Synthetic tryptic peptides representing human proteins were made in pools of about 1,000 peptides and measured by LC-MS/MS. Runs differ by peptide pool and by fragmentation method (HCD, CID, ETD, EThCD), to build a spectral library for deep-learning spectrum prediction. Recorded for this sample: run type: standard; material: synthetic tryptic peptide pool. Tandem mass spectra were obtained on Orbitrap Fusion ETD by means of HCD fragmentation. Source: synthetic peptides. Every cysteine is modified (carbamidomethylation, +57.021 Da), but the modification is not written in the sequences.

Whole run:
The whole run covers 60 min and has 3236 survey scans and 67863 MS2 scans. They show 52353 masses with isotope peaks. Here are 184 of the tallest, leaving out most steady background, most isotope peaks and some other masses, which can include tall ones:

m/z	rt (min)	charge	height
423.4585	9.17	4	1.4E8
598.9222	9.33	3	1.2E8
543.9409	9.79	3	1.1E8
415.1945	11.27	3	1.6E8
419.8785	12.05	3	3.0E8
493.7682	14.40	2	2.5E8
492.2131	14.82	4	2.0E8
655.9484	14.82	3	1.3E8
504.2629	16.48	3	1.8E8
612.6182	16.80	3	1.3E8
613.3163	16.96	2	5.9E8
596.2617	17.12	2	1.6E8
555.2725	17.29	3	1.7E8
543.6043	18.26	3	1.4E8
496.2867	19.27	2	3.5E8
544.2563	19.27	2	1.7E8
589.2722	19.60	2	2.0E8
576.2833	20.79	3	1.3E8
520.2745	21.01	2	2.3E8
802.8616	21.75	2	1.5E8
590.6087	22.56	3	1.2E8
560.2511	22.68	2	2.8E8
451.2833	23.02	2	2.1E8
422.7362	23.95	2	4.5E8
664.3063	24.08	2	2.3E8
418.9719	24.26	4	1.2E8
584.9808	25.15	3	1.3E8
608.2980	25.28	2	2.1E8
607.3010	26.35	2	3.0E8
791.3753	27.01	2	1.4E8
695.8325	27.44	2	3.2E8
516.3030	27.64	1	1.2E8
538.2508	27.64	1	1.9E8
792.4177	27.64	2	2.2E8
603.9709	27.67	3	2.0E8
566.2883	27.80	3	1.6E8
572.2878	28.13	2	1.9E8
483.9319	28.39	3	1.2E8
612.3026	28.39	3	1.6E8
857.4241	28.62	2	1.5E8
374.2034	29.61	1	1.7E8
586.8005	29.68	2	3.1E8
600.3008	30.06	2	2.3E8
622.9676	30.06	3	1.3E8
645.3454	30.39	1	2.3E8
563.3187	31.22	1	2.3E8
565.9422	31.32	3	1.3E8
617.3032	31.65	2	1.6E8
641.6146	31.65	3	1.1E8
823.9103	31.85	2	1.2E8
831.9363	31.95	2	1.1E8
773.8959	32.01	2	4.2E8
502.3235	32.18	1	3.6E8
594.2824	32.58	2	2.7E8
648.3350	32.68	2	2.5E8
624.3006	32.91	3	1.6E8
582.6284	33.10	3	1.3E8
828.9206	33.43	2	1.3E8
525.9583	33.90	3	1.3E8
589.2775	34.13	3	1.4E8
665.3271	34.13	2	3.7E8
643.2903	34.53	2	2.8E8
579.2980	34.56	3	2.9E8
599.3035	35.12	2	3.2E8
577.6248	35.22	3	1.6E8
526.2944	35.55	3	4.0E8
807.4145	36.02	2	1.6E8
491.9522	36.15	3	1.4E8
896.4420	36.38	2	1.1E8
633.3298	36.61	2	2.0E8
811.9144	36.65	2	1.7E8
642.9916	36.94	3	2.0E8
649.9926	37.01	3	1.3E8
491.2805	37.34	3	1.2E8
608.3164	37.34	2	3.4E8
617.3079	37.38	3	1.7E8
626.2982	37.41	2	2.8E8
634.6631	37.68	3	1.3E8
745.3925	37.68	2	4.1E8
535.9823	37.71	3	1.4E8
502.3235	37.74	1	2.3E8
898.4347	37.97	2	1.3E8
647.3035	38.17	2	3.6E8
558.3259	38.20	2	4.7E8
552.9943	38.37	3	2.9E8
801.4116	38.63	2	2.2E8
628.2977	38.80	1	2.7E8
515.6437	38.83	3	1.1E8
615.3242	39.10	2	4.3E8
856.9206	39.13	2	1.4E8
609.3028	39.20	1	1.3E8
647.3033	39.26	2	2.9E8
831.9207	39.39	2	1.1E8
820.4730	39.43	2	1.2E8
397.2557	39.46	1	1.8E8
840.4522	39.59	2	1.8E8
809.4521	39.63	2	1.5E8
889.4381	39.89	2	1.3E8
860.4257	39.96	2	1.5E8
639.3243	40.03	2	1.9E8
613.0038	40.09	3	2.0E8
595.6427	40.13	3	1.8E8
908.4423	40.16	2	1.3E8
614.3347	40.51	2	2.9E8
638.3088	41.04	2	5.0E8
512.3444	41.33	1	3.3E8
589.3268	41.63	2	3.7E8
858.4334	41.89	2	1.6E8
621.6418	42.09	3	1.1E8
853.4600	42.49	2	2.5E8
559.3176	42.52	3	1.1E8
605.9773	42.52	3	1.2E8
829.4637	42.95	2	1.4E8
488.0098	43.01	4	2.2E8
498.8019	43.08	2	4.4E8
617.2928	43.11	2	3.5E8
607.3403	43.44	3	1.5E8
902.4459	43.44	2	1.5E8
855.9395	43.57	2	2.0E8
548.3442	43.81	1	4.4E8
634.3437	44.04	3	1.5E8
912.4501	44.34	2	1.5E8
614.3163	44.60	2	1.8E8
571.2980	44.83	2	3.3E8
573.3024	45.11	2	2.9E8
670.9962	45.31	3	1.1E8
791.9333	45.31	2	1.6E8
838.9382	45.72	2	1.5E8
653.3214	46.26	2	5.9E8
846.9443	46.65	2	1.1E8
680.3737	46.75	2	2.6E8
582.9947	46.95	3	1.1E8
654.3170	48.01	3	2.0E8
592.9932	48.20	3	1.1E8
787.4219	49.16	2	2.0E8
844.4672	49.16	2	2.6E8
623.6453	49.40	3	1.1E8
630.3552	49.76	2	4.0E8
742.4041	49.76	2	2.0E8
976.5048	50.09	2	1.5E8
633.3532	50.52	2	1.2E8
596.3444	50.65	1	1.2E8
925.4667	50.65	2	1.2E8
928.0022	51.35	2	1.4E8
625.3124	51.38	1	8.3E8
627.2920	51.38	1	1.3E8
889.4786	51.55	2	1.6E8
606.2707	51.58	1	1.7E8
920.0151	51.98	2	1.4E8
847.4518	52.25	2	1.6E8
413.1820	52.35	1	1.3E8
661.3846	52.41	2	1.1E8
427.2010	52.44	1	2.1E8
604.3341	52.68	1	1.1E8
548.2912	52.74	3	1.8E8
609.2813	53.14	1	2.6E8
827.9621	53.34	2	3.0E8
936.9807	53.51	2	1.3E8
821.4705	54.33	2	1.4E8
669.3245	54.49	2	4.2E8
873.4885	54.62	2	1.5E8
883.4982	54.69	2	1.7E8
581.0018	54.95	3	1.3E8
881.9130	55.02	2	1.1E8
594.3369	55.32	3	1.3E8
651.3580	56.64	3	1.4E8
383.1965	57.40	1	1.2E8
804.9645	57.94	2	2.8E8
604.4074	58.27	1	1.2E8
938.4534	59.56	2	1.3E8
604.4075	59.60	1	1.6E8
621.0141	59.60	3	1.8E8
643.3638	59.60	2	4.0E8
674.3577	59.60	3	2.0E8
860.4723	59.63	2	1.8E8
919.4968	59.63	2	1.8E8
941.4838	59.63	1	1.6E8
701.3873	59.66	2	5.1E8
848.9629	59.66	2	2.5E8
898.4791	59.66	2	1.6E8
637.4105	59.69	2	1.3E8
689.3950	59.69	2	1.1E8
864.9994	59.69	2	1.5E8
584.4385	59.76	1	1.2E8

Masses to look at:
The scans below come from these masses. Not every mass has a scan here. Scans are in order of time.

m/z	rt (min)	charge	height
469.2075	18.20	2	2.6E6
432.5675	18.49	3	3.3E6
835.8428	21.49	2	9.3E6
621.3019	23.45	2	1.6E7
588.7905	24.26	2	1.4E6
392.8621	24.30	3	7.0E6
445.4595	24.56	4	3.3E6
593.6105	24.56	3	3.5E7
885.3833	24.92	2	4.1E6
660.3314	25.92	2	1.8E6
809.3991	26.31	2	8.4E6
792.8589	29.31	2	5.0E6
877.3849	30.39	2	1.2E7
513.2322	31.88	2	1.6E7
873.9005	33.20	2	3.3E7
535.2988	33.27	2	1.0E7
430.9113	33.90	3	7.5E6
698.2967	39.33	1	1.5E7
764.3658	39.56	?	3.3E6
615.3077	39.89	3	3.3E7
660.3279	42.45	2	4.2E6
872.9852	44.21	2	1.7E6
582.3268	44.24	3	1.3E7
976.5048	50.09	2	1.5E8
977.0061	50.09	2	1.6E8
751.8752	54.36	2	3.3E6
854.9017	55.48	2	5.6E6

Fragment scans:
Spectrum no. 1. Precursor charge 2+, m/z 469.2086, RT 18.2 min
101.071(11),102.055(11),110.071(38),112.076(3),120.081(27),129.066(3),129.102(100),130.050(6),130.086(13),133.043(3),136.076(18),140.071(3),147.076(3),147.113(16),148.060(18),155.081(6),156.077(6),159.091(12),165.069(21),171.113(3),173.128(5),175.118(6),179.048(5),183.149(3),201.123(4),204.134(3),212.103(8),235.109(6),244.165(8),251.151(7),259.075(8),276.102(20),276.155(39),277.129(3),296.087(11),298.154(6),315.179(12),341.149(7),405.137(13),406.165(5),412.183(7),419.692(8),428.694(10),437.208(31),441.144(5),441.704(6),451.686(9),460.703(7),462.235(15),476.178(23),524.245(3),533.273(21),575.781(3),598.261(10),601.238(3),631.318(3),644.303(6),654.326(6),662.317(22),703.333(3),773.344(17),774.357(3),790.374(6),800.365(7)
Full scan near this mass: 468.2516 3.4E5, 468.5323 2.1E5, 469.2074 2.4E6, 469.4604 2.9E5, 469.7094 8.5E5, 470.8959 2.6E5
Fragment matches: 148.060 y1 +E | 276.155 y2 +K | 462.235 y3 +W | 533.273 y4 +A | 662.317 y5 +E | 276.102 b2 +M(+15.99)Q | 405.137 b3 +E | 476.178 b4 +A | 130.050 y1-H2O | 644.303 y5-H2O | 212.103 b2-CH4SO | 259.075 b2-NH3 | 341.149 b3-CH4SO | 412.183 b4-CH4SO | 598.261 b5-CH4SO | 437.208 p-CH4SO++ | 460.703 p-NH3++ | 101.071 imm(Q) | 102.055 imm(E) | 159.091 imm(W)
Rank 1: M(+15.99)QEAWKE - almost certain

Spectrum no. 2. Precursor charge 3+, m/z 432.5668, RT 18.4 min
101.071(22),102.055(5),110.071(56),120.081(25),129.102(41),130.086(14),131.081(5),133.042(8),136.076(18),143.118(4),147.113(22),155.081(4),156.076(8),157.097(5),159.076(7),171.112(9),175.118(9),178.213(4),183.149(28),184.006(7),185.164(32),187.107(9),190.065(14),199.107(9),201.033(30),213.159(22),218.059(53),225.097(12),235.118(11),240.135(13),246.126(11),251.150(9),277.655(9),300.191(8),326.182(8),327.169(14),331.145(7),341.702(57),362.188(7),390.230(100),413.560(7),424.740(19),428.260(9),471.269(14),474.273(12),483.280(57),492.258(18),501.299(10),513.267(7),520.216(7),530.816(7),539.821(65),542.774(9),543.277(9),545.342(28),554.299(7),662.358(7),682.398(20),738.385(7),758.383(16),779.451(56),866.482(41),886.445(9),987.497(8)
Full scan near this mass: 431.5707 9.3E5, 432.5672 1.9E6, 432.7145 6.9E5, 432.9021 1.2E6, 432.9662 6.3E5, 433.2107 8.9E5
Fragment matches: 147.113 y1 +K | 545.342 y4 +IRE | 682.398 y5 +H | 341.702 y5++ | 779.451 y6 +P | 390.230 y6++ | 866.482 y7 +S | 483.280 y8++ +V | 539.821 y9++ +L | 413.560 y10+++ +C | 218.059 b2 +GC | 331.145 b3 +L | 129.102 y1-H2O | 130.086 y1-NH3 | 424.740 y7-H2O++ | 474.273 y8-H2O++ | 530.816 y9-H2O++ | 190.065 a2 | 185.164 int LV-CO | 187.107 int VS | 213.159 int LV | 235.118 int PH | 251.150 int HI | 300.191 int LVS | 102.055 imm(E) | 110.071 imm(H) | 133.042 imm(C(cam))
Rank 1: GCLVSPHIREK - almost certain

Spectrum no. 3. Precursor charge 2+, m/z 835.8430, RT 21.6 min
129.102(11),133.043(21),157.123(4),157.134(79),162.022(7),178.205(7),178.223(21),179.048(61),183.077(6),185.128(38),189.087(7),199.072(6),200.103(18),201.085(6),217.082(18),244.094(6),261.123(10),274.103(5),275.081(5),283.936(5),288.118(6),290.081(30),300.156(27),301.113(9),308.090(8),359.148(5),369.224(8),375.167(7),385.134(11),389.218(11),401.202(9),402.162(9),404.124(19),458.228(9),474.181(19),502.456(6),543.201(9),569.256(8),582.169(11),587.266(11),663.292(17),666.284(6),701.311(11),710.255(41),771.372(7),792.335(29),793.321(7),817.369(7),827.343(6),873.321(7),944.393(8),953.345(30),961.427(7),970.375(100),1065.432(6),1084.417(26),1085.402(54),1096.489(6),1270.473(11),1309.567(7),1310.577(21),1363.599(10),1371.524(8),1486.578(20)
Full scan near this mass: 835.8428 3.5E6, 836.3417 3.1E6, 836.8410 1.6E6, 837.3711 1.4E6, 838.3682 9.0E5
Fragment matches: 179.048 y1 +C | 308.090 y2 +E | 582.169 y4 +CN | 710.255 y5 +K | 873.321 y6 +Y | 970.375 y7 +P | 1084.417 y8 +N | 1270.473 y10 +GE | 1371.524 y11 +T | 185.128 b2 +AI | 300.156 b3 +D | 401.202 b4 +T | 458.228 b5 +G | 587.266 b6 +E | 701.311 b7 +N | 961.427 b9 +PY | 1363.599 b12 +KCN | 290.081 y2-H2O | 404.124 y3-H2O | 953.345 y7-NH3 | 569.256 b6-H2O | 944.393 b9-NH3 | 157.134 a2 | 189.087 int DT-CO | 199.072 int DT-H2O | 217.082 int DT | 244.094 int EN | 261.123 int PY | 274.103 int DTG | 275.081 int CN | 288.118 int TGE | 301.113 int GEN | 375.167 int NPY | 389.218 int PYK | 402.162 int TGEN | 663.292 int PYKCN | 792.335 int PYKCNE | 133.043 imm(C(cam))
Rank 1: AIDTGENPYKCNEC - almost certain

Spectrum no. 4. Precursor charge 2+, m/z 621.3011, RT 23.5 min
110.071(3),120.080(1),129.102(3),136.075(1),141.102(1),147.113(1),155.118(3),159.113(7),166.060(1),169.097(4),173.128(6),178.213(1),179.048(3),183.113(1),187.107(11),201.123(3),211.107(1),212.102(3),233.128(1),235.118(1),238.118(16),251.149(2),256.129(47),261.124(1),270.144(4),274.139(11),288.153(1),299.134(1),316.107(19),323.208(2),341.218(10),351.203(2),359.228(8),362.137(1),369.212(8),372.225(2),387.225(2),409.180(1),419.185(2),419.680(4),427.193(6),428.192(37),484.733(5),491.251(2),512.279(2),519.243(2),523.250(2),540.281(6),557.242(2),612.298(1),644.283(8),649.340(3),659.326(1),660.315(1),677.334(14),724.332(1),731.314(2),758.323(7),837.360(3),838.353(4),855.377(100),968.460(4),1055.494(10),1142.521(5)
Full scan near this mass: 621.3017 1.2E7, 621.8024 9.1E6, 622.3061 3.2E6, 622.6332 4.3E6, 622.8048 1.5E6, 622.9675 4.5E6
Fragment matches: 179.048 y1 +C | 316.107 y2 +H | 644.283 y5 +SQI | 758.323 y6 +N | 855.377 y7 +P | 428.192 y7++ | 968.460 y8 +L | 484.733 y8++ | 1055.494 y9 +S | 1142.521 y10 +S | 187.107 b2 +VS | 274.139 b3 +S | 387.225 b4 +L | 837.360 y7-H2O | 838.353 y7-NH3 | 419.185 y7-H2O++ | 419.680 y7-NH3++ | 519.243 y9-H2O++ | 169.097 b2-H2O | 256.129 b3-H2O | 369.212 b4-H2O | 159.113 a2 | 359.228 a4 | 612.298 p-H2O++ | 173.128 int SL-CO | 183.113 int SL-H2O | 201.123 int SL | 212.102 int PN | 251.149 int IH | 270.144 int SSL-H2O | 288.153 int SSL | 299.134 int PNS | 427.193 int PNSQ | 540.281 int PNSQI | 677.334 int PNSQIH | 110.071 imm(H)
Rank 1: VSSLPNSQIHC - almost certain

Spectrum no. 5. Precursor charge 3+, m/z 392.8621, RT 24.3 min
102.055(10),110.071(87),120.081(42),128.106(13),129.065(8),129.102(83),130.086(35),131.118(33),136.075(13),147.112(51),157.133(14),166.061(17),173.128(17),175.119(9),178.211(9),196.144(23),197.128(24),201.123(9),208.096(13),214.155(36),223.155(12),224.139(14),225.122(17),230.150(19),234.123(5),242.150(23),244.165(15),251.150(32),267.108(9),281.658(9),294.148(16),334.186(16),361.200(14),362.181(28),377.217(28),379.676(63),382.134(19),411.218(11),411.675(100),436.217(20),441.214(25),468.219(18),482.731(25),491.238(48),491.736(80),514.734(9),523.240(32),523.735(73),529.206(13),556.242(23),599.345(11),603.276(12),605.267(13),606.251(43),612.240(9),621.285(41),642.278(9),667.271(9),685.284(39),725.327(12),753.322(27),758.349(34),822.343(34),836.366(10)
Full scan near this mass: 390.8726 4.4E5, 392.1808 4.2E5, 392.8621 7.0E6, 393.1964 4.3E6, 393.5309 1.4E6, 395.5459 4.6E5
Fragment matches: 147.112 y1 +K | 294.148 y2 +M(+15.99) | 441.214 y3 +F | 556.242 y4 +D | 685.284 y5 +E | 822.343 y6 +H | 411.675 y6++ | 468.219 y7++ +I | 242.150 b2 +LQ | 129.102 y1-H2O | 130.086 y1-NH3 | 230.150 y2-CH4SO | 377.217 y3-CH4SO | 621.285 y5-CH4SO | 667.271 y5-H2O | 758.349 y6-CH4SO | 379.676 y6-CH4SO++ | 436.217 y7-CH4SO++ | 523.240 y8-H2O++ | 523.735 y8-NH3++ | 224.139 b2-H2O | 225.122 b2-NH3 | 214.155 a2 | 223.155 int IH-CO | 251.150 int IH | 267.108 int HE | 382.134 int HED | 529.206 int HEDF | 102.055 imm(E) | 110.071 imm(H) | 120.081 imm(F)
Rank 1: LQIHEDFM(+15.99)K - almost certain

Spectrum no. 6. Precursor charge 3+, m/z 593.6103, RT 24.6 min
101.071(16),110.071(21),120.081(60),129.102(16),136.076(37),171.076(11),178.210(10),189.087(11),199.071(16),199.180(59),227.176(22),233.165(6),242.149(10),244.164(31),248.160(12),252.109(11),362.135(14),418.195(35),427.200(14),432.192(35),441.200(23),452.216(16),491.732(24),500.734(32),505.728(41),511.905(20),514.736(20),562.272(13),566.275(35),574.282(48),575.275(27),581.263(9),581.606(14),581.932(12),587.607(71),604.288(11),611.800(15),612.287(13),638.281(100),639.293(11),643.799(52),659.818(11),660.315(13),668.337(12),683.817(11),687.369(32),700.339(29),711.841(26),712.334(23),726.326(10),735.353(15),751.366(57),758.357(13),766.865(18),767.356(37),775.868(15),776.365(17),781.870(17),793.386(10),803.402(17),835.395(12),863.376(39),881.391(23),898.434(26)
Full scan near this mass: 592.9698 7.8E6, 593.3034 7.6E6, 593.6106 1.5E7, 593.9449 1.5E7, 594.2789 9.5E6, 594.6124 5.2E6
Fragment matches: 248.160 y2 +TK | 452.216 y4 +GM(+15.99) | 581.263 y5 +E | 638.281 y6 +G | 751.366 y7 +I | 898.434 y8 +F | 575.275 y10++ +NH | 643.799 y11++ +H | 700.339 y12++ +L | 781.870 y13++ +Y | 881.391 b7 | 441.200 b7++ | 514.736 b8++ +F | 129.102 y1-H2O | 574.282 y6-CH4SO | 687.369 y7-CH4SO | 566.275 y10-H2O++ | 611.800 y11-CH4SO++ | 668.337 y12-CH4SO++ | 199.071 b2-H2O | 362.135 b3-H2O | 612.287 b5-H2O | 726.326 b6-H2O | 863.376 b7-H2O | 432.192 b7-H2O++ | 505.728 b8-H2O++ | 562.272 b9-H2O++ | 683.817 b12-H2O++ | 189.087 a2 | 587.607 p-H2O+++ | 252.109 int HN | 110.071 imm(H) | 120.081 imm(F) | 136.076 imm(Y) | 639.293 y6 M+1
Rank 1: ESYLHNHFIGEGM(+15.99)TK - almost certain

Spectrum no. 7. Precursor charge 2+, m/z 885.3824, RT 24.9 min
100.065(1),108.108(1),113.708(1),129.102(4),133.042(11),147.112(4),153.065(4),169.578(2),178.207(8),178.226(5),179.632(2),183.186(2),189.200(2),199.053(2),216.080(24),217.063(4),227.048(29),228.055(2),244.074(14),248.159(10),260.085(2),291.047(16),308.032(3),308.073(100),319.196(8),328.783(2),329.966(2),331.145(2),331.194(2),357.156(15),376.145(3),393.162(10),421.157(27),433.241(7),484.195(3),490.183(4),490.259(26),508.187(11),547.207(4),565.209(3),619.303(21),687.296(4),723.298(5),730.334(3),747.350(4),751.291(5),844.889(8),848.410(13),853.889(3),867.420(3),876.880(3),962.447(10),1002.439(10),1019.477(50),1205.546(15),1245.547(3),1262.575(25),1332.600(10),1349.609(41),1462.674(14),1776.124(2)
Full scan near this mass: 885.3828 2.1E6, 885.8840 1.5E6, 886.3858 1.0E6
Fragment matches: 147.112 y1 +K | 248.159 y2 +T | 319.196 y3 +A | 433.241 y4 +N | 490.259 y5 +G | 619.303 y6 +E | 747.350 y7 +Q | 848.410 y8 +T | 962.447 y9 +N | 1019.477 y10 +G | 1205.546 y11 +W | 1262.575 y12 +G | 1349.609 y13 +S | 1462.674 y14 +I | 308.073 b2 +CM(+15.99) | 421.157 b3 +I | 508.187 b4 +S | 565.209 b5 +G | 751.291 b6 +W | 129.102 y1-H2O | 730.334 y7-NH3 | 1002.439 y10-NH3 | 1245.547 y12-NH3 | 244.074 b2-CH4SO | 357.156 b3-CH4SO | 490.183 b4-H2O | 547.207 b5-H2O | 687.296 b6-CH4SO | 133.042 a1 | 393.162 a3 | 723.298 a6 | 876.880 p-NH3++ | 331.145 int SGW
Rank 1: CM(+15.99)ISGWGNTQEGNATK - almost certain

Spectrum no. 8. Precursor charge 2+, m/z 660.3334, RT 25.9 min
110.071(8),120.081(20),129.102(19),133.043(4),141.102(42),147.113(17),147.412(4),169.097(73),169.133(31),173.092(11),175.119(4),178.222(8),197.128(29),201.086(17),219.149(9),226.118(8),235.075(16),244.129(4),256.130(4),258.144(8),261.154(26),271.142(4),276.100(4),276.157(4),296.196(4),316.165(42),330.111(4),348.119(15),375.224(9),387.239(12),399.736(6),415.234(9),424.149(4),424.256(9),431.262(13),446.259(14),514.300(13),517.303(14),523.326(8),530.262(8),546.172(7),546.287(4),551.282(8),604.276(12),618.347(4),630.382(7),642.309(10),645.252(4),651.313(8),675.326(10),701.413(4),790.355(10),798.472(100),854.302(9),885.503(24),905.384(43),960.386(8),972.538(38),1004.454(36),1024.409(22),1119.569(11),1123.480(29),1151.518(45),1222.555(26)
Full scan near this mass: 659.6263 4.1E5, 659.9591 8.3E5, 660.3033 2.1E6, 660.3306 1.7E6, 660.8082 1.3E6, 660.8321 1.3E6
Fragment matches: 147.113 y1 +K | 276.157 y2 +E | 375.224 y3 +V | 446.259 y4 +A | 517.303 y5 +A | 630.382 y6 +L | 701.413 y7 +A | 798.472 y8 +P | 399.736 y8++ | 885.503 y9 +S | 972.538 y10 +S | 1119.569 y11 +M(+15.99) | 201.086 b2 +AE | 348.119 b3 +M(+15.99) | 129.102 y1-H2O | 258.144 y2-H2O | 551.282 y11-H2O++ | 330.111 b3-H2O | 173.092 a2 | 651.313 p-H2O++ | 256.130 int SPA | 424.256 int PALAA | 523.326 int PALAAV
Rank 1: AEM(+15.99)SSPALAAVEK - highly likely

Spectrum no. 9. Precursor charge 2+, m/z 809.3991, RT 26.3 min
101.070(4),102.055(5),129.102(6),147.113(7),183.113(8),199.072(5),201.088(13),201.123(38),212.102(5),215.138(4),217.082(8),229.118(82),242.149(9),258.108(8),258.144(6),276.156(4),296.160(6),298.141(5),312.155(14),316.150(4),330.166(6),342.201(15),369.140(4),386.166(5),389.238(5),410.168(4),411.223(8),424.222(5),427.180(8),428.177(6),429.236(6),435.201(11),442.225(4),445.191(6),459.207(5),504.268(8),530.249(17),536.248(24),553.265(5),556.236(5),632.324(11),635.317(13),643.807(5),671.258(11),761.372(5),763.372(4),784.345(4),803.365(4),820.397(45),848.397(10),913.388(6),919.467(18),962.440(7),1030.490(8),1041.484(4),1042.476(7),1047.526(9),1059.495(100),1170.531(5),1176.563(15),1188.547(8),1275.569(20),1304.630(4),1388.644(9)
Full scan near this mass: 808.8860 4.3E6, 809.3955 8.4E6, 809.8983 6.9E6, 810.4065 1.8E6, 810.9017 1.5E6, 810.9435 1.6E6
Fragment matches: 147.113 y1 +K | 435.201 y3 +CQ | 536.248 y4 +T | 635.317 y5 +V | 763.372 y6 +Q | 820.397 y7 +G | 919.467 y8 +V | 1047.526 y9 +Q | 1176.563 y10 +E | 1304.630 y11 +Q | 201.088 b2 +AQ(+0.98) | 442.225 b4 +LQ | 129.102 y1-H2O | 258.144 y2-NH3 | 803.365 y7-NH3 | 1030.490 y9-NH3 | 643.807 y11-H2O++ | 296.160 b3-H2O | 424.222 b4-H2O | 553.265 b5-H2O | 386.166 int QEQ | 101.070 imm(Q) | 102.055 imm(E)
Rank 1: AQ(+0.98)LQEQVGQVTCQK - almost certain

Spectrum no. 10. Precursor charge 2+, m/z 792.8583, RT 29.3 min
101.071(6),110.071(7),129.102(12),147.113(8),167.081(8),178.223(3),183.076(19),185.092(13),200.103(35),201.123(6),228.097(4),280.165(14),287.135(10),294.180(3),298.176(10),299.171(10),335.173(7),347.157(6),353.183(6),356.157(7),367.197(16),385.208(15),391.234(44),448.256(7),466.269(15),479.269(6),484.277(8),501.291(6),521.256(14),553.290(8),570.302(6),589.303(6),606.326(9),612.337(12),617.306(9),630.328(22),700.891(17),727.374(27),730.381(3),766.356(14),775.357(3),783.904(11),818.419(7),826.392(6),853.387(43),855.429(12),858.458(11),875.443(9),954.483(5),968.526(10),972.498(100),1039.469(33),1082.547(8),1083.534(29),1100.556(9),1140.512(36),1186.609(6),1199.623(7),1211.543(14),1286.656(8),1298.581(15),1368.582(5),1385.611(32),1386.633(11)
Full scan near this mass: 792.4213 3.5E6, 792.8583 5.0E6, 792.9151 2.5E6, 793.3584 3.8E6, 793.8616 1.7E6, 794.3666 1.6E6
Fragment matches: 147.113 y1 +K | 294.180 y2 +F | 391.234 y3 +P | 606.326 y5 +SQ | 766.356 y6 +C | 853.387 y7 +S | 1039.469 y8 +W | 1140.512 y9 +T | 1211.543 y10 +A | 1298.581 y11 +S | 1385.611 y12 +S | 200.103 b2 +AQ | 287.135 b3 +S | 129.102 y1-H2O | 589.303 y5-NH3 | 1368.582 y12-NH3 | 183.076 b2-NH3 | 356.157 b4-H2O | 347.157 int SSAT | 101.071 imm(Q) | 1386.633 y12 M+1
Rank 1: AQSSATWSCSQPFK - almost certain

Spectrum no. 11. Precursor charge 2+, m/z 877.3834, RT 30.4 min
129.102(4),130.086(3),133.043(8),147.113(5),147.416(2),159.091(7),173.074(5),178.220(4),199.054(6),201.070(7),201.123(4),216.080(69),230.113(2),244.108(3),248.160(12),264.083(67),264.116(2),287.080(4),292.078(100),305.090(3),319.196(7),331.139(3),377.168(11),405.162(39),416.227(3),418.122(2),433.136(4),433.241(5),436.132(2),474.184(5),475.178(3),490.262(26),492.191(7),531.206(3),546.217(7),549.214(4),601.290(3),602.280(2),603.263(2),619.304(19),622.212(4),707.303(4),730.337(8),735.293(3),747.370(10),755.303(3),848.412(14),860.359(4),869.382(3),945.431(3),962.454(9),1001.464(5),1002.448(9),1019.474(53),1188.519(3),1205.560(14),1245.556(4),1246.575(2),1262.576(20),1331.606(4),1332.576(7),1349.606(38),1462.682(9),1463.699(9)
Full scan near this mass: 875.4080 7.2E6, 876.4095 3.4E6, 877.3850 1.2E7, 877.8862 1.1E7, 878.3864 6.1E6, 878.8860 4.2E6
Relative to scan 7, this peptide measures about 16.00 Da lighter. Recurring here: scan 7's y6, y8, y9, y10, y11, y12, y13 and y14. Moved by the same mass: that scan's b2 to 292.078, b3 to 405.162, b4 to 492.191, b5 to 549.214, b6 to 735.293.
Fragment matches: 147.113 y1 +K | 248.160 y2 +T | 319.196 y3 +A | 433.241 y4 +N | 490.262 y5 +G | 619.304 y6 +E | 747.370 y7 +Q | 848.412 y8 +T | 962.454 y9 +N | 1019.474 y10 +G | 1205.560 y11 +W | 1262.576 y12 +G | 1349.606 y13 +S | 1462.682 y14 +I | 292.078 b2 +CM | 405.162 b3 +I | 492.191 b4 +S | 549.214 b5 +G | 735.293 b6 +W | 129.102 y1-H2O | 130.086 y1-NH3 | 601.290 y6-H2O | 602.280 y6-NH3 | 730.337 y7-NH3 | 945.431 y9-NH3 | 1001.464 y10-H2O | 1002.448 y10-NH3 | 1188.519 y11-NH3 | 1245.556 y12-NH3 | 1331.606 y13-H2O | 1332.576 y13-NH3 | 474.184 b4-H2O | 531.206 b5-H2O | 133.043 a1 | 264.083 a2 | 377.168 a3 | 707.303 a6 | 201.123 int IS | 230.113 int TQ | 244.108 int GW | 331.139 int SGW | 159.091 imm(W) | 1246.575 y12-NH3 M+1 | 1463.699 y14 M+1
Rank 1: CMISGWGNTQEGNATK - almost certain

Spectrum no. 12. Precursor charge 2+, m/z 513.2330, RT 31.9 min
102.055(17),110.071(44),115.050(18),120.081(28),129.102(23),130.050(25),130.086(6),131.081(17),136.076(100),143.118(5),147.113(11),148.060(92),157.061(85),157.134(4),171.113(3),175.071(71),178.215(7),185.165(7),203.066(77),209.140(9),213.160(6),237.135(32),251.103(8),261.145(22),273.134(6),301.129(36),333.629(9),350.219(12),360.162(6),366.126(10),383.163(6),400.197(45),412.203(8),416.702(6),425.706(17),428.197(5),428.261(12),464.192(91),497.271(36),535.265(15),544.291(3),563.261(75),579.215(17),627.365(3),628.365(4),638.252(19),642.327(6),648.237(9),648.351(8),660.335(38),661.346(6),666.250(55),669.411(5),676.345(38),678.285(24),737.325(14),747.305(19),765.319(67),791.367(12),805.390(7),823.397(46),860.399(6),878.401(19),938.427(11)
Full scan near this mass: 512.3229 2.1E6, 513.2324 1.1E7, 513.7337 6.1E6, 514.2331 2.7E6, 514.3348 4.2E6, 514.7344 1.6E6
Fragment matches: 148.060 y1 +E | 261.145 y2 +L | 497.271 y4 +HV | 660.335 y5 +Y | 823.397 y6 +Y | 412.203 y6++ | 938.427 y7 +D | 203.066 b2 +SD | 366.126 b3 +Y | 666.250 b5 +YH | 333.629 b5++ | 765.319 b6 +V | 383.163 b6++ | 878.401 b7 +L | 130.050 y1-H2O | 642.327 y5-H2O | 805.390 y6-H2O | 648.237 b5-H2O | 747.305 b6-H2O | 860.399 b7-H2O | 175.071 a2 | 638.252 a5 | 737.325 a6 | 185.165 int VL-CO | 209.140 int HV-CO | 213.160 int VL | 237.135 int HV | 273.134 int YH-CO | 301.129 int YH | 350.219 int HVL | 400.197 int YHV | 464.192 int YYH | 563.261 int YYHV | 579.215 int DYYH | 102.055 imm(E) | 110.071 imm(H) | 136.076 imm(Y) | 661.346 y5 M+1
Rank 1: SDYYHVLE - almost certain

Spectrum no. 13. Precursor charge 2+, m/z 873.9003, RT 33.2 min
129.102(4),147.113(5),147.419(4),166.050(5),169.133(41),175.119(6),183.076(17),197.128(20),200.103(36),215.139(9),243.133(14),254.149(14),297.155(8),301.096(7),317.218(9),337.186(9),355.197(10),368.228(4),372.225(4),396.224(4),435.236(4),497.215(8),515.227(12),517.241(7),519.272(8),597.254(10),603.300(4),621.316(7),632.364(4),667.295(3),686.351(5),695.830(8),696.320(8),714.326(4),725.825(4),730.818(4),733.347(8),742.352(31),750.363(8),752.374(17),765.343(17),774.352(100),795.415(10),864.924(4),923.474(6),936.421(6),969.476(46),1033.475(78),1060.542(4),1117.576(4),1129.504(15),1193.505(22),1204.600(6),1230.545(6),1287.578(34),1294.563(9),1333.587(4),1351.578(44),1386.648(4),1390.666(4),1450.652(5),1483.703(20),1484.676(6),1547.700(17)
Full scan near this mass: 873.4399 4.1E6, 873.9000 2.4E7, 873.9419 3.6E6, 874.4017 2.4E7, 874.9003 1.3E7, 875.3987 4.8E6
Fragment matches: 175.119 y1 +R | 435.236 y3 +M(+15.99)I | 621.316 y4 +W | 750.363 y5 +E | 936.421 y7 +GE | 1033.475 y8 +P | 517.241 y8++ | 1193.505 y9 +C | 597.254 y9++ | 1294.563 y10 +T | 1351.578 y11 +G | 1450.652 y12 +V | 725.825 y12++ | 1547.700 y13 +P | 774.352 y13++ | 200.103 b2 +AQ | 297.155 b3 +P | 396.224 b4 +V | 714.326 b7 +GTC | 603.300 y4-H2O | 969.476 y8-CH4SO | 1129.504 y9-CH4SO | 1230.545 y10-CH4SO | 1287.578 y11-CH4SO | 1386.648 y12-CH4SO | 1483.703 y13-CH4SO | 742.352 y13-CH4SO++ | 765.343 y13-H2O++ | 183.076 b2-NH3 | 696.320 b7-H2O | 368.228 a4 | 169.133 int PV-CO | 197.128 int PV | 254.149 int PVG | 355.197 int PVGT | 515.227 int PVGTC
Rank 1: AQPVGTCPGEEWM(+15.99)IR - almost certain
Probable co-eluting peptide: LELGESGHQYLSDGLK, 2+, precursor 873.43. Ions: 147.113 y1 | 243.133 b2 | 317.218 y3 | 519.272 y5 | 632.364 y6 | 795.415 y7 | 923.474 y8 | 1060.542 y9 | 1117.576 y10 | 1204.600 y11 | 1390.666 y13

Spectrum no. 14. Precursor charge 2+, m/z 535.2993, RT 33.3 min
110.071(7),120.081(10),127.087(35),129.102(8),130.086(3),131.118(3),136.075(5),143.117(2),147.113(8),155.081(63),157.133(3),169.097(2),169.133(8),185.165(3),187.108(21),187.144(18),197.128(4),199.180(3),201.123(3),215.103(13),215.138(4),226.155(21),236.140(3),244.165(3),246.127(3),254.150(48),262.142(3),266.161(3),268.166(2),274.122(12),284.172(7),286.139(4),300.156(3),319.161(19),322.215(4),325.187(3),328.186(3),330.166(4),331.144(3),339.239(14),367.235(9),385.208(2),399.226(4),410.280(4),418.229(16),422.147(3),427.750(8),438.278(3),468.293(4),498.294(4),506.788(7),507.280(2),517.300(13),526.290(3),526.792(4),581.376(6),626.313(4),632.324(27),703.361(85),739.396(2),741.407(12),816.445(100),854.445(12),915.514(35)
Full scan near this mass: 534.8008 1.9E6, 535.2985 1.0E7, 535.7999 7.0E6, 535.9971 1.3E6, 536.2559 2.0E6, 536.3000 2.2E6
Fragment matches: 147.113 y1 +K | 262.142 y2 +D | 319.161 y3 +G | 418.229 y4 +V | 517.300 y5 +V | 632.324 y6 +D | 703.361 y7 +A | 816.445 y8 +L | 915.514 y9 +V | 506.788 y10++ +P | 155.081 b2 +GP | 254.150 b3 +V | 367.235 b4 +L | 129.102 y1-H2O | 130.086 y1-NH3 | 236.140 b3-H2O | 127.087 a2 | 226.155 a3 | 339.239 a4 | 526.290 p-H2O++ | 169.133 int PV-CO | 187.108 int DV-CO | 197.128 int PV | 215.103 int DV | 286.139 int ADV | 300.156 int LAD | 385.208 int ADVV | 399.226 int VLAD | 526.792 p-H2O++ M+1
Rank 1: GPVLADVVGDK - almost certain

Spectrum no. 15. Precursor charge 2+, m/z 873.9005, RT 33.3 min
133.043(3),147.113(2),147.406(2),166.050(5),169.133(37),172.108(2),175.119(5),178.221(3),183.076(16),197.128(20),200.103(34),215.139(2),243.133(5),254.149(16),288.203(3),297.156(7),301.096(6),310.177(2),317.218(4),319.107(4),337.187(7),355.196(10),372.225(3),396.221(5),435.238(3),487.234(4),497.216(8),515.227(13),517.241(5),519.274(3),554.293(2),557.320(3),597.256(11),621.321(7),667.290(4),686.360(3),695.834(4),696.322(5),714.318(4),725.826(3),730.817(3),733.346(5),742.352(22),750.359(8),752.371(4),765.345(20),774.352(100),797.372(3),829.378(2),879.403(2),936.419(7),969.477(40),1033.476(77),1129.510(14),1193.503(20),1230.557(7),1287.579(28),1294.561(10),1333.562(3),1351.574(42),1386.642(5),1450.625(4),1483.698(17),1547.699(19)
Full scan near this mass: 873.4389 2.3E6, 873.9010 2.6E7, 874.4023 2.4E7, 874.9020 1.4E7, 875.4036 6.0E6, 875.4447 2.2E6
The same precursor as scan 13 and at about the same time. Recurring here: that scan's y8++, y9, y9++, y10, y11, y12++, y13 and y13++.
Fragment matches: 175.119 y1 +R | 288.203 y2 +I | 435.238 y3 +M(+15.99) | 621.321 y4 +W | 750.359 y5 +E | 879.403 y6 +E | 936.419 y7 +G | 1033.476 y8 +P | 517.241 y8++ | 1193.503 y9 +C | 597.256 y9++ | 1294.561 y10 +T | 1351.574 y11 +G | 725.826 y12++ +V | 1547.699 y13 +P | 774.352 y13++ | 200.103 b2 +AQ | 297.156 b3 +P | 396.221 b4 +V | 554.293 b6 +GT | 714.318 b7 +C | 557.320 y4-CH4SO | 686.360 y5-CH4SO | 969.477 y8-CH4SO | 1129.510 y9-CH4SO | 1230.557 y10-CH4SO | 1287.579 y11-CH4SO | 1333.562 y11-H2O | 667.290 y11-H2O++ | 1386.642 y12-CH4SO | 1483.698 y13-CH4SO | 742.352 y13-CH4SO++ | 765.345 y13-H2O++ | 829.378 y14-H2O++ | 183.076 b2-NH3 | 172.108 a2 | 169.133 int PV-CO | 197.128 int PV | 254.149 int PVG | 301.096 int GTC-H2O | 319.107 int GTC | 355.196 int PVGT | 515.227 int PVGTC | 133.043 imm(C(cam))
Rank 1: AQPVGTCPGEEWM(+15.99)IR - almost certain

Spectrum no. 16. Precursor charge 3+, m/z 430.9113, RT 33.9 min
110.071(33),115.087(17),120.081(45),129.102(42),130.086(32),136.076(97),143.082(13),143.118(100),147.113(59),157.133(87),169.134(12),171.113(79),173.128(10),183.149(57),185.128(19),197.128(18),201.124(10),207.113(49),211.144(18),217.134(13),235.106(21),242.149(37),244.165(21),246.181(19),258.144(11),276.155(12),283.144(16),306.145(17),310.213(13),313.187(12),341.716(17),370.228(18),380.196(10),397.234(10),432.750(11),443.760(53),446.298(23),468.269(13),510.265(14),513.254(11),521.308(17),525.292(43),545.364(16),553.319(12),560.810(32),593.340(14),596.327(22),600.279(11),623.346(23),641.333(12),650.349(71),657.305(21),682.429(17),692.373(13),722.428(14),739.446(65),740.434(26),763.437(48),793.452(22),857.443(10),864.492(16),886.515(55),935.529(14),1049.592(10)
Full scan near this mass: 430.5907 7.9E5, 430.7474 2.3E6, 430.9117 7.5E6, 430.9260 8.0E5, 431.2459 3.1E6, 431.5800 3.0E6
Fragment matches: 147.113 y1 +K | 246.181 y2 +V | 446.298 y4 +SL | 545.364 y5 +V | 682.429 y6 +H | 341.716 y6++ | 739.446 y7 +G | 370.228 y7++ | 886.515 y8 +F | 443.760 y8++ | 525.292 y9++ +Y | 560.810 y10++ +A | 596.327 y11++ +A | 171.113 b2 +VA | 242.149 b3 +A | 129.102 y1-H2O | 130.086 y1-NH3 | 143.118 a2 | 115.087 int AA-CO | 143.082 int AA | 173.128 int SL-CO | 201.124 int SL | 207.113 int AY-CO | 235.106 int AY | 306.145 int AAY | 110.071 imm(H) | 120.081 imm(F) | 136.076 imm(Y)
Rank 1: VAAYFGHVSLVK - almost certain

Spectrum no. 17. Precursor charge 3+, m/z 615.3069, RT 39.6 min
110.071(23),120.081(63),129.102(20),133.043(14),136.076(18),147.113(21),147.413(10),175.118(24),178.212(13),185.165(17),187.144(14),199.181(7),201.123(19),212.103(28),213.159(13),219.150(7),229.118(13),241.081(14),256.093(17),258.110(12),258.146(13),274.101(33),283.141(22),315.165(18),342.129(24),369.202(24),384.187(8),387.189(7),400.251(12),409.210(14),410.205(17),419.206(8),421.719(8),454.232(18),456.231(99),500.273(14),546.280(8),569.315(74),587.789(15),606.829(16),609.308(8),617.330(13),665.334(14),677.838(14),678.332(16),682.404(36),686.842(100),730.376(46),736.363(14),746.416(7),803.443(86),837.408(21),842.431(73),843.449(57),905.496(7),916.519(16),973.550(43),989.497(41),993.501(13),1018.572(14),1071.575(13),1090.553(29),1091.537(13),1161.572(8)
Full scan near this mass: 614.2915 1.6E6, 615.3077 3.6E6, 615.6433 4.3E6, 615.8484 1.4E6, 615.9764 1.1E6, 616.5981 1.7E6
Fragment matches: 175.118 y1 +R | 369.202 y3 +GH | 456.231 y4 +S | 682.404 y6 +LI | 842.431 y7 +C | 421.719 y7++ | 989.497 y8 +F | 1090.553 y9 +T | 1161.572 y10 +A | 686.842 y12++ +PN | 258.110 b2 +QE | 677.838 y12-H2O++ | 678.332 y12-NH3++ | 241.081 b2-NH3 | 342.129 b3-NH3 | 454.232 b4-H2O | 665.334 b6-H2O | 736.363 b7-H2O | 837.408 b8-H2O | 609.308 p-H2O+++ | 201.123 int IS | 212.103 int PN | 258.146 int ISG | 283.141 int PNA | 384.187 int PNAT | 110.071 imm(H) | 120.081 imm(F) | 133.043 imm(C(cam))
Rank 1: QETLPNATFCLISGHR - almost certain

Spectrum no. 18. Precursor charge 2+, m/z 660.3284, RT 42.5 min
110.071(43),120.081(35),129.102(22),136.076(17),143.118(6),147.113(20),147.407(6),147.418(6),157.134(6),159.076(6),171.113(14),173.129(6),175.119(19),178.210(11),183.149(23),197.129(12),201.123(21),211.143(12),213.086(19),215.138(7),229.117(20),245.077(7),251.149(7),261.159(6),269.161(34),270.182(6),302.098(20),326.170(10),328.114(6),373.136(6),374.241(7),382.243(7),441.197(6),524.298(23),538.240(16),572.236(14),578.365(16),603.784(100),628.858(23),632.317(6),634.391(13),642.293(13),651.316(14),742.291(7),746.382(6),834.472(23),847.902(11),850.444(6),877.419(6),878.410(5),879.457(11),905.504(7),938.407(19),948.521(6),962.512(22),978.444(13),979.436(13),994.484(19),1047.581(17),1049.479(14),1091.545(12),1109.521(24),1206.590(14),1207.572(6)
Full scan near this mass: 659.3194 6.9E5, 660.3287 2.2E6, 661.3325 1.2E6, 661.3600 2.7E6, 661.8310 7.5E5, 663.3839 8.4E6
Fragment matches: 269.161 y2 +HL | 382.243 y3 +L | 578.365 y5 +PV | 879.457 y8 +GDE | 994.484 y9 +D | 1109.521 y10 +D | 603.784 y11++ +P | 211.143 b2 +LP | 326.170 b3 +D | 441.197 b4 +D | 742.291 b7 +GDE | 938.407 b9 +PV | 251.149 y2-H2O | 183.149 a2 | 651.316 p-H2O++ | 302.098 int GDE | 328.114 int PDD | 110.071 imm(H)
Rank 1: LPDDGDEPVLHL - almost certain

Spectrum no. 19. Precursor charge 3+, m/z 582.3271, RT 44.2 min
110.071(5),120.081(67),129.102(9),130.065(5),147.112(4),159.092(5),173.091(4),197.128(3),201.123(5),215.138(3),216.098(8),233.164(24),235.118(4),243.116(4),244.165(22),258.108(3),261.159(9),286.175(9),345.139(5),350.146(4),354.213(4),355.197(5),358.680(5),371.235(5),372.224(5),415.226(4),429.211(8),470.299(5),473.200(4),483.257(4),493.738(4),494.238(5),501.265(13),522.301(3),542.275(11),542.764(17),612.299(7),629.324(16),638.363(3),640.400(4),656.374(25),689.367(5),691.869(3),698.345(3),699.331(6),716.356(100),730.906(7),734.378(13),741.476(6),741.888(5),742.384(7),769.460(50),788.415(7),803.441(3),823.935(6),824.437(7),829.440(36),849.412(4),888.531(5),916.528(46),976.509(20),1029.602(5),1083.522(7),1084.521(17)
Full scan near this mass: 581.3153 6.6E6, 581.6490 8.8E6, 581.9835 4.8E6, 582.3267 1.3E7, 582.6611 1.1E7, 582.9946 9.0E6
Fragment matches: 147.112 y1 +K | 244.165 y2 +P | 372.224 y3 +Q | 501.265 y4 +E | 629.324 y5 +Q | 716.356 y6 +S | 358.680 y6++ | 829.440 y7 +I | 415.226 y7++ | 976.509 y8 +F | 470.299 b4 | 656.374 b5 +W | 769.460 b6 +L | 916.528 b7 +F | 1029.602 b8 +I | 129.102 y1-H2O | 354.213 y3-H2O | 355.197 y3-NH3 | 483.257 y4-H2O | 612.299 y5-NH3 | 698.345 y6-H2O | 699.331 y6-NH3 | 888.531 a7 | 201.123 int IS | 216.098 int SQ | 233.164 int LF-CO | 258.108 int QE | 261.159 int LF | 345.139 int SQE | 429.211 int LEW | 473.200 int SQEQ | 120.081 imm(F) | 159.092 imm(W)
Rank 1: KVLEWLFISQEQPK - almost certain

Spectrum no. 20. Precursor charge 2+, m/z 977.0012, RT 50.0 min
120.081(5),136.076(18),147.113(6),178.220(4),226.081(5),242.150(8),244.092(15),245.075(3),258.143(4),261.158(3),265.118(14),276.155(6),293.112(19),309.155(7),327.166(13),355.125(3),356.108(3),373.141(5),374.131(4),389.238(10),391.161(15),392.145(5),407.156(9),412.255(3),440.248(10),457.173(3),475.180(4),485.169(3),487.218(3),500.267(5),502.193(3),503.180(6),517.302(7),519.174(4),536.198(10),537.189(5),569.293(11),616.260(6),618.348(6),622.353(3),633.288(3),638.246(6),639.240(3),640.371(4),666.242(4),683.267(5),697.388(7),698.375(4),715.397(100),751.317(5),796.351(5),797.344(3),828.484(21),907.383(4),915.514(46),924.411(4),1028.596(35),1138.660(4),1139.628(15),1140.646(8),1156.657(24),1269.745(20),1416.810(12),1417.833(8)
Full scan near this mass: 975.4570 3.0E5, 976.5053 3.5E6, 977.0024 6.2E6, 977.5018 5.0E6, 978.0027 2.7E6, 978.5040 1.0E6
Fragment matches: 147.113 y1 +K | 276.155 y2 +E | 389.238 y3 +L | 517.302 y4 +Q | 618.348 y5 +T | 715.397 y6 +P | 828.484 y7 +L | 915.514 y8 +S | 1028.596 y9 +L | 1156.657 y10 +Q | 1269.745 y11 +L | 1416.810 y12 +F | 293.112 b2 +YE | 407.156 b3 +N | 536.198 b4 +E | 683.267 b5 +F | 796.351 b6 +L | 924.411 b7 +Q | 258.143 y2-H2O | 500.267 y4-NH3 | 697.388 y6-H2O | 698.375 y6-NH3 | 1139.628 y10-NH3 | 519.174 b4-NH3 | 666.242 b5-NH3 | 907.383 b7-NH3 | 265.118 a2 | 226.081 int EN-H2O | 242.150 int LQ | 244.092 int EN | 261.158 int FL | 309.155 int PTQ-H2O | 327.166 int PTQ | 355.125 int ENE-H2O | 373.141 int ENE | 391.161 int NEF | 440.248 int LPTQ | 569.293 int PTQLE | 120.081 imm(F) | 136.076 imm(Y) | 797.344 b6 M+1 | 1140.646 y10-NH3 M+1 | 1417.833 y12 M+1
Rank 1: YENEFLQLSLPTQLEK picked at isotope +1 - highly likely

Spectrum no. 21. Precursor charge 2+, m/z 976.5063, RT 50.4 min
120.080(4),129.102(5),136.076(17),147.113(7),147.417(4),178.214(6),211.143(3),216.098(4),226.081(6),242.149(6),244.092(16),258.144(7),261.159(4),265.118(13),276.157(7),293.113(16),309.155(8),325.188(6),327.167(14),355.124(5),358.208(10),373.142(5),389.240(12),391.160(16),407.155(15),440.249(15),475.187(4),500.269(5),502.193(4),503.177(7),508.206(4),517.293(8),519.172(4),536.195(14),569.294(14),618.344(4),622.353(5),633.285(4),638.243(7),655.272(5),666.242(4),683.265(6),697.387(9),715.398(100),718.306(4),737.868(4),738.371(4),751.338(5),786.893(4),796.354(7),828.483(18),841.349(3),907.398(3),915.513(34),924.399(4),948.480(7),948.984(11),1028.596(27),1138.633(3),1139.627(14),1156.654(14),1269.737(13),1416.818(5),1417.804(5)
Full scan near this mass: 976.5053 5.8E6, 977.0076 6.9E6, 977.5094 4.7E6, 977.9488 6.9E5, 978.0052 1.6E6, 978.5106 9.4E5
Fragment matches: 147.113 y1 +K | 276.157 y2 +E | 389.240 y3 +L | 517.293 y4 +Q | 618.344 y5 +T | 715.398 y6 +P | 828.483 y7 +L | 915.513 y8 +S | 1028.596 y9 +L | 1156.654 y10 +Q | 1269.737 y11 +L | 1416.818 y12 +F | 293.113 b2 +YE | 407.155 b3 +N | 536.195 b4 +E | 683.265 b5 +F | 796.354 b6 +L | 924.399 b7 +Q | 129.102 y1-H2O | 258.144 y2-H2O | 500.269 y4-NH3 | 697.387 y6-H2O | 1138.633 y10-H2O | 1139.627 y10-NH3 | 519.172 b4-NH3 | 666.242 b5-NH3 | 265.118 a2 | 508.206 a4 | 655.272 a5 | 211.143 int LP | 216.098 int EN-CO | 226.081 int EN-H2O | 242.149 int LQ | 244.092 int EN | 261.159 int FL | 309.155 int PTQ-H2O | 327.167 int PTQ | 391.160 int NEF | 440.249 int LPTQ | 569.294 int PTQLE | 120.080 imm(F) | 136.076 imm(Y) | 1417.804 y12 M+1
Rank 1: YENEFLQLSLPTQLEK - almost certain

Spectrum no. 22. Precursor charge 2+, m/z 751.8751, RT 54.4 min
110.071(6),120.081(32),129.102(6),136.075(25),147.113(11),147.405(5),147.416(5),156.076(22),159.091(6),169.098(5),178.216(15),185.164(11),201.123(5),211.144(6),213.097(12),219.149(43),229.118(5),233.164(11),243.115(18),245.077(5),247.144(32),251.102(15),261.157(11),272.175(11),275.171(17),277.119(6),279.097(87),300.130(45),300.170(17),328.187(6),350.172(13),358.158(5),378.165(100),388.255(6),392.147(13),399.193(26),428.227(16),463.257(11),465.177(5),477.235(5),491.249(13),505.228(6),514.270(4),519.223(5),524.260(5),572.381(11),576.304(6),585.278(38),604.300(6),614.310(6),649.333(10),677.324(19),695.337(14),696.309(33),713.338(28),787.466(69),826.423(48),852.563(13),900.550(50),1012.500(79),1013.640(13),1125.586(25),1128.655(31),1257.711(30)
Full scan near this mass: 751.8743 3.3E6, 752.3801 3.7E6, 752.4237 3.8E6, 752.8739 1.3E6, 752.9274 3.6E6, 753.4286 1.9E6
Fragment matches: 156.076 y1 +H | 213.097 y2 +G | 300.130 y3 +S | 399.193 y4 +V | 585.278 y5 +W | 713.338 y6 +Q | 826.423 y7 +I | 1012.500 y8 +W | 1125.586 y9 +I | 279.097 b2 +YD | 378.165 b3 +V | 491.249 b4 +I | 677.324 b5 +W | 695.337 y6-H2O | 696.309 y6-NH3 | 251.102 a2 | 350.172 a3 | 463.257 a4 | 649.333 a5 | 272.175 int IW-CO | 300.170 int IW | 328.187 int DVI | 428.227 int WIQ | 514.270 int DVIW | 614.310 int WIQW | 110.071 imm(H) | 136.075 imm(Y) | 159.091 imm(W)
Rank 1: YDVIWIQWVSGH - almost certain

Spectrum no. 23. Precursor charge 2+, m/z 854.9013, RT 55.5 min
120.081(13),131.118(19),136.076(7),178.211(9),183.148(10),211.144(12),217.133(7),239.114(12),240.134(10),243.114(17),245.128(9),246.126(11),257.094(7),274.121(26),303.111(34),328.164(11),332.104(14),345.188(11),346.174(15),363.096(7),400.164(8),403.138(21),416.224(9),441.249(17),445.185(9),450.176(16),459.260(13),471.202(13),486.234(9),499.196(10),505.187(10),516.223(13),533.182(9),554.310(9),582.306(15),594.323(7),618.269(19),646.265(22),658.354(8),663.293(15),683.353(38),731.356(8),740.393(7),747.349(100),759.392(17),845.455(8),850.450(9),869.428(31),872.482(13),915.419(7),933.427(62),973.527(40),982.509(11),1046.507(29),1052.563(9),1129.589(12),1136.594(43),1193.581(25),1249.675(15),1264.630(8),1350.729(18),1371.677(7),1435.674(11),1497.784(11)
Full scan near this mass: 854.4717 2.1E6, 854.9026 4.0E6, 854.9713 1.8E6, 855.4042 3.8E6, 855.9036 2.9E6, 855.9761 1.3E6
Fragment matches: 303.111 y2 +HM(+15.99) | 450.176 y3 +F | 747.349 y6 +PSL | 933.427 y7 +W | 1046.507 y8 +I | 1193.581 y9 +F | 1435.674 y12 +GNA | 274.121 b2 +LC | 445.185 b4 +GN | 516.223 b5 +A | 663.293 b6 +F | 239.114 y2-CH4SO | 683.353 y6-CH4SO | 869.428 y7-CH4SO | 915.419 y7-H2O | 982.509 y8-CH4SO | 1129.589 y9-CH4SO | 1371.677 y12-CH4SO | 499.196 b5-NH3 | 646.265 b6-NH3 | 246.126 a2 | 332.104 int CGN | 403.138 int CGNA | 582.306 int PSLFH | 120.081 imm(F)
Rank 1: LCGNAFIWPSLFHM(+15.99) - almost certain

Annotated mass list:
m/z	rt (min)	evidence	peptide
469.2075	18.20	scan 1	M(+15.99)QEAWKE
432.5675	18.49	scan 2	GCLVSPHIREK
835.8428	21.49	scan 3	AIDTGENPYKCNEC
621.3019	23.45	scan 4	VSSLPNSQIHC
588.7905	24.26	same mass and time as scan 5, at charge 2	LQIHEDFM(+15.99)K
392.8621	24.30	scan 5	LQIHEDFM(+15.99)K
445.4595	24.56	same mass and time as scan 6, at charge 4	ESYLHNHFIGEGM(+15.99)TK
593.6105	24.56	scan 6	ESYLHNHFIGEGM(+15.99)TK
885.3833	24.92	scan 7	CM(+15.99)ISGWGNTQEGNATK
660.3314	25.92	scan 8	AEM(+15.99)SSPALAAVEK
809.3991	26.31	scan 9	AQ(+0.98)LQEQVGQVTCQK
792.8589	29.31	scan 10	AQSSATWSCSQPFK
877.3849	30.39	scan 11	CMISGWGNTQEGNATK
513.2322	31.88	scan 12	SDYYHVLE
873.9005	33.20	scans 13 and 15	AQPVGTCPGEEWM(+15.99)IR
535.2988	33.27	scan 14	GPVLADVVGDK
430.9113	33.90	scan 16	VAAYFGHVSLVK
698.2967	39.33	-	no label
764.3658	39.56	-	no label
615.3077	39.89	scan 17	QETLPNATFCLISGHR
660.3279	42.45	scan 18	LPDDGDEPVLHL
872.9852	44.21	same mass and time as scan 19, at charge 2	KVLEWLFISQEQPK
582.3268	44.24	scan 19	KVLEWLFISQEQPK
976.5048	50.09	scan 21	YENEFLQLSLPTQLEK
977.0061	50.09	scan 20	YENEFLQLSLPTQLEK picked at isotope +1
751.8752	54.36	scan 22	YDVIWIQWVSGH
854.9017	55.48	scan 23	LCGNAFIWPSLFHM(+15.99)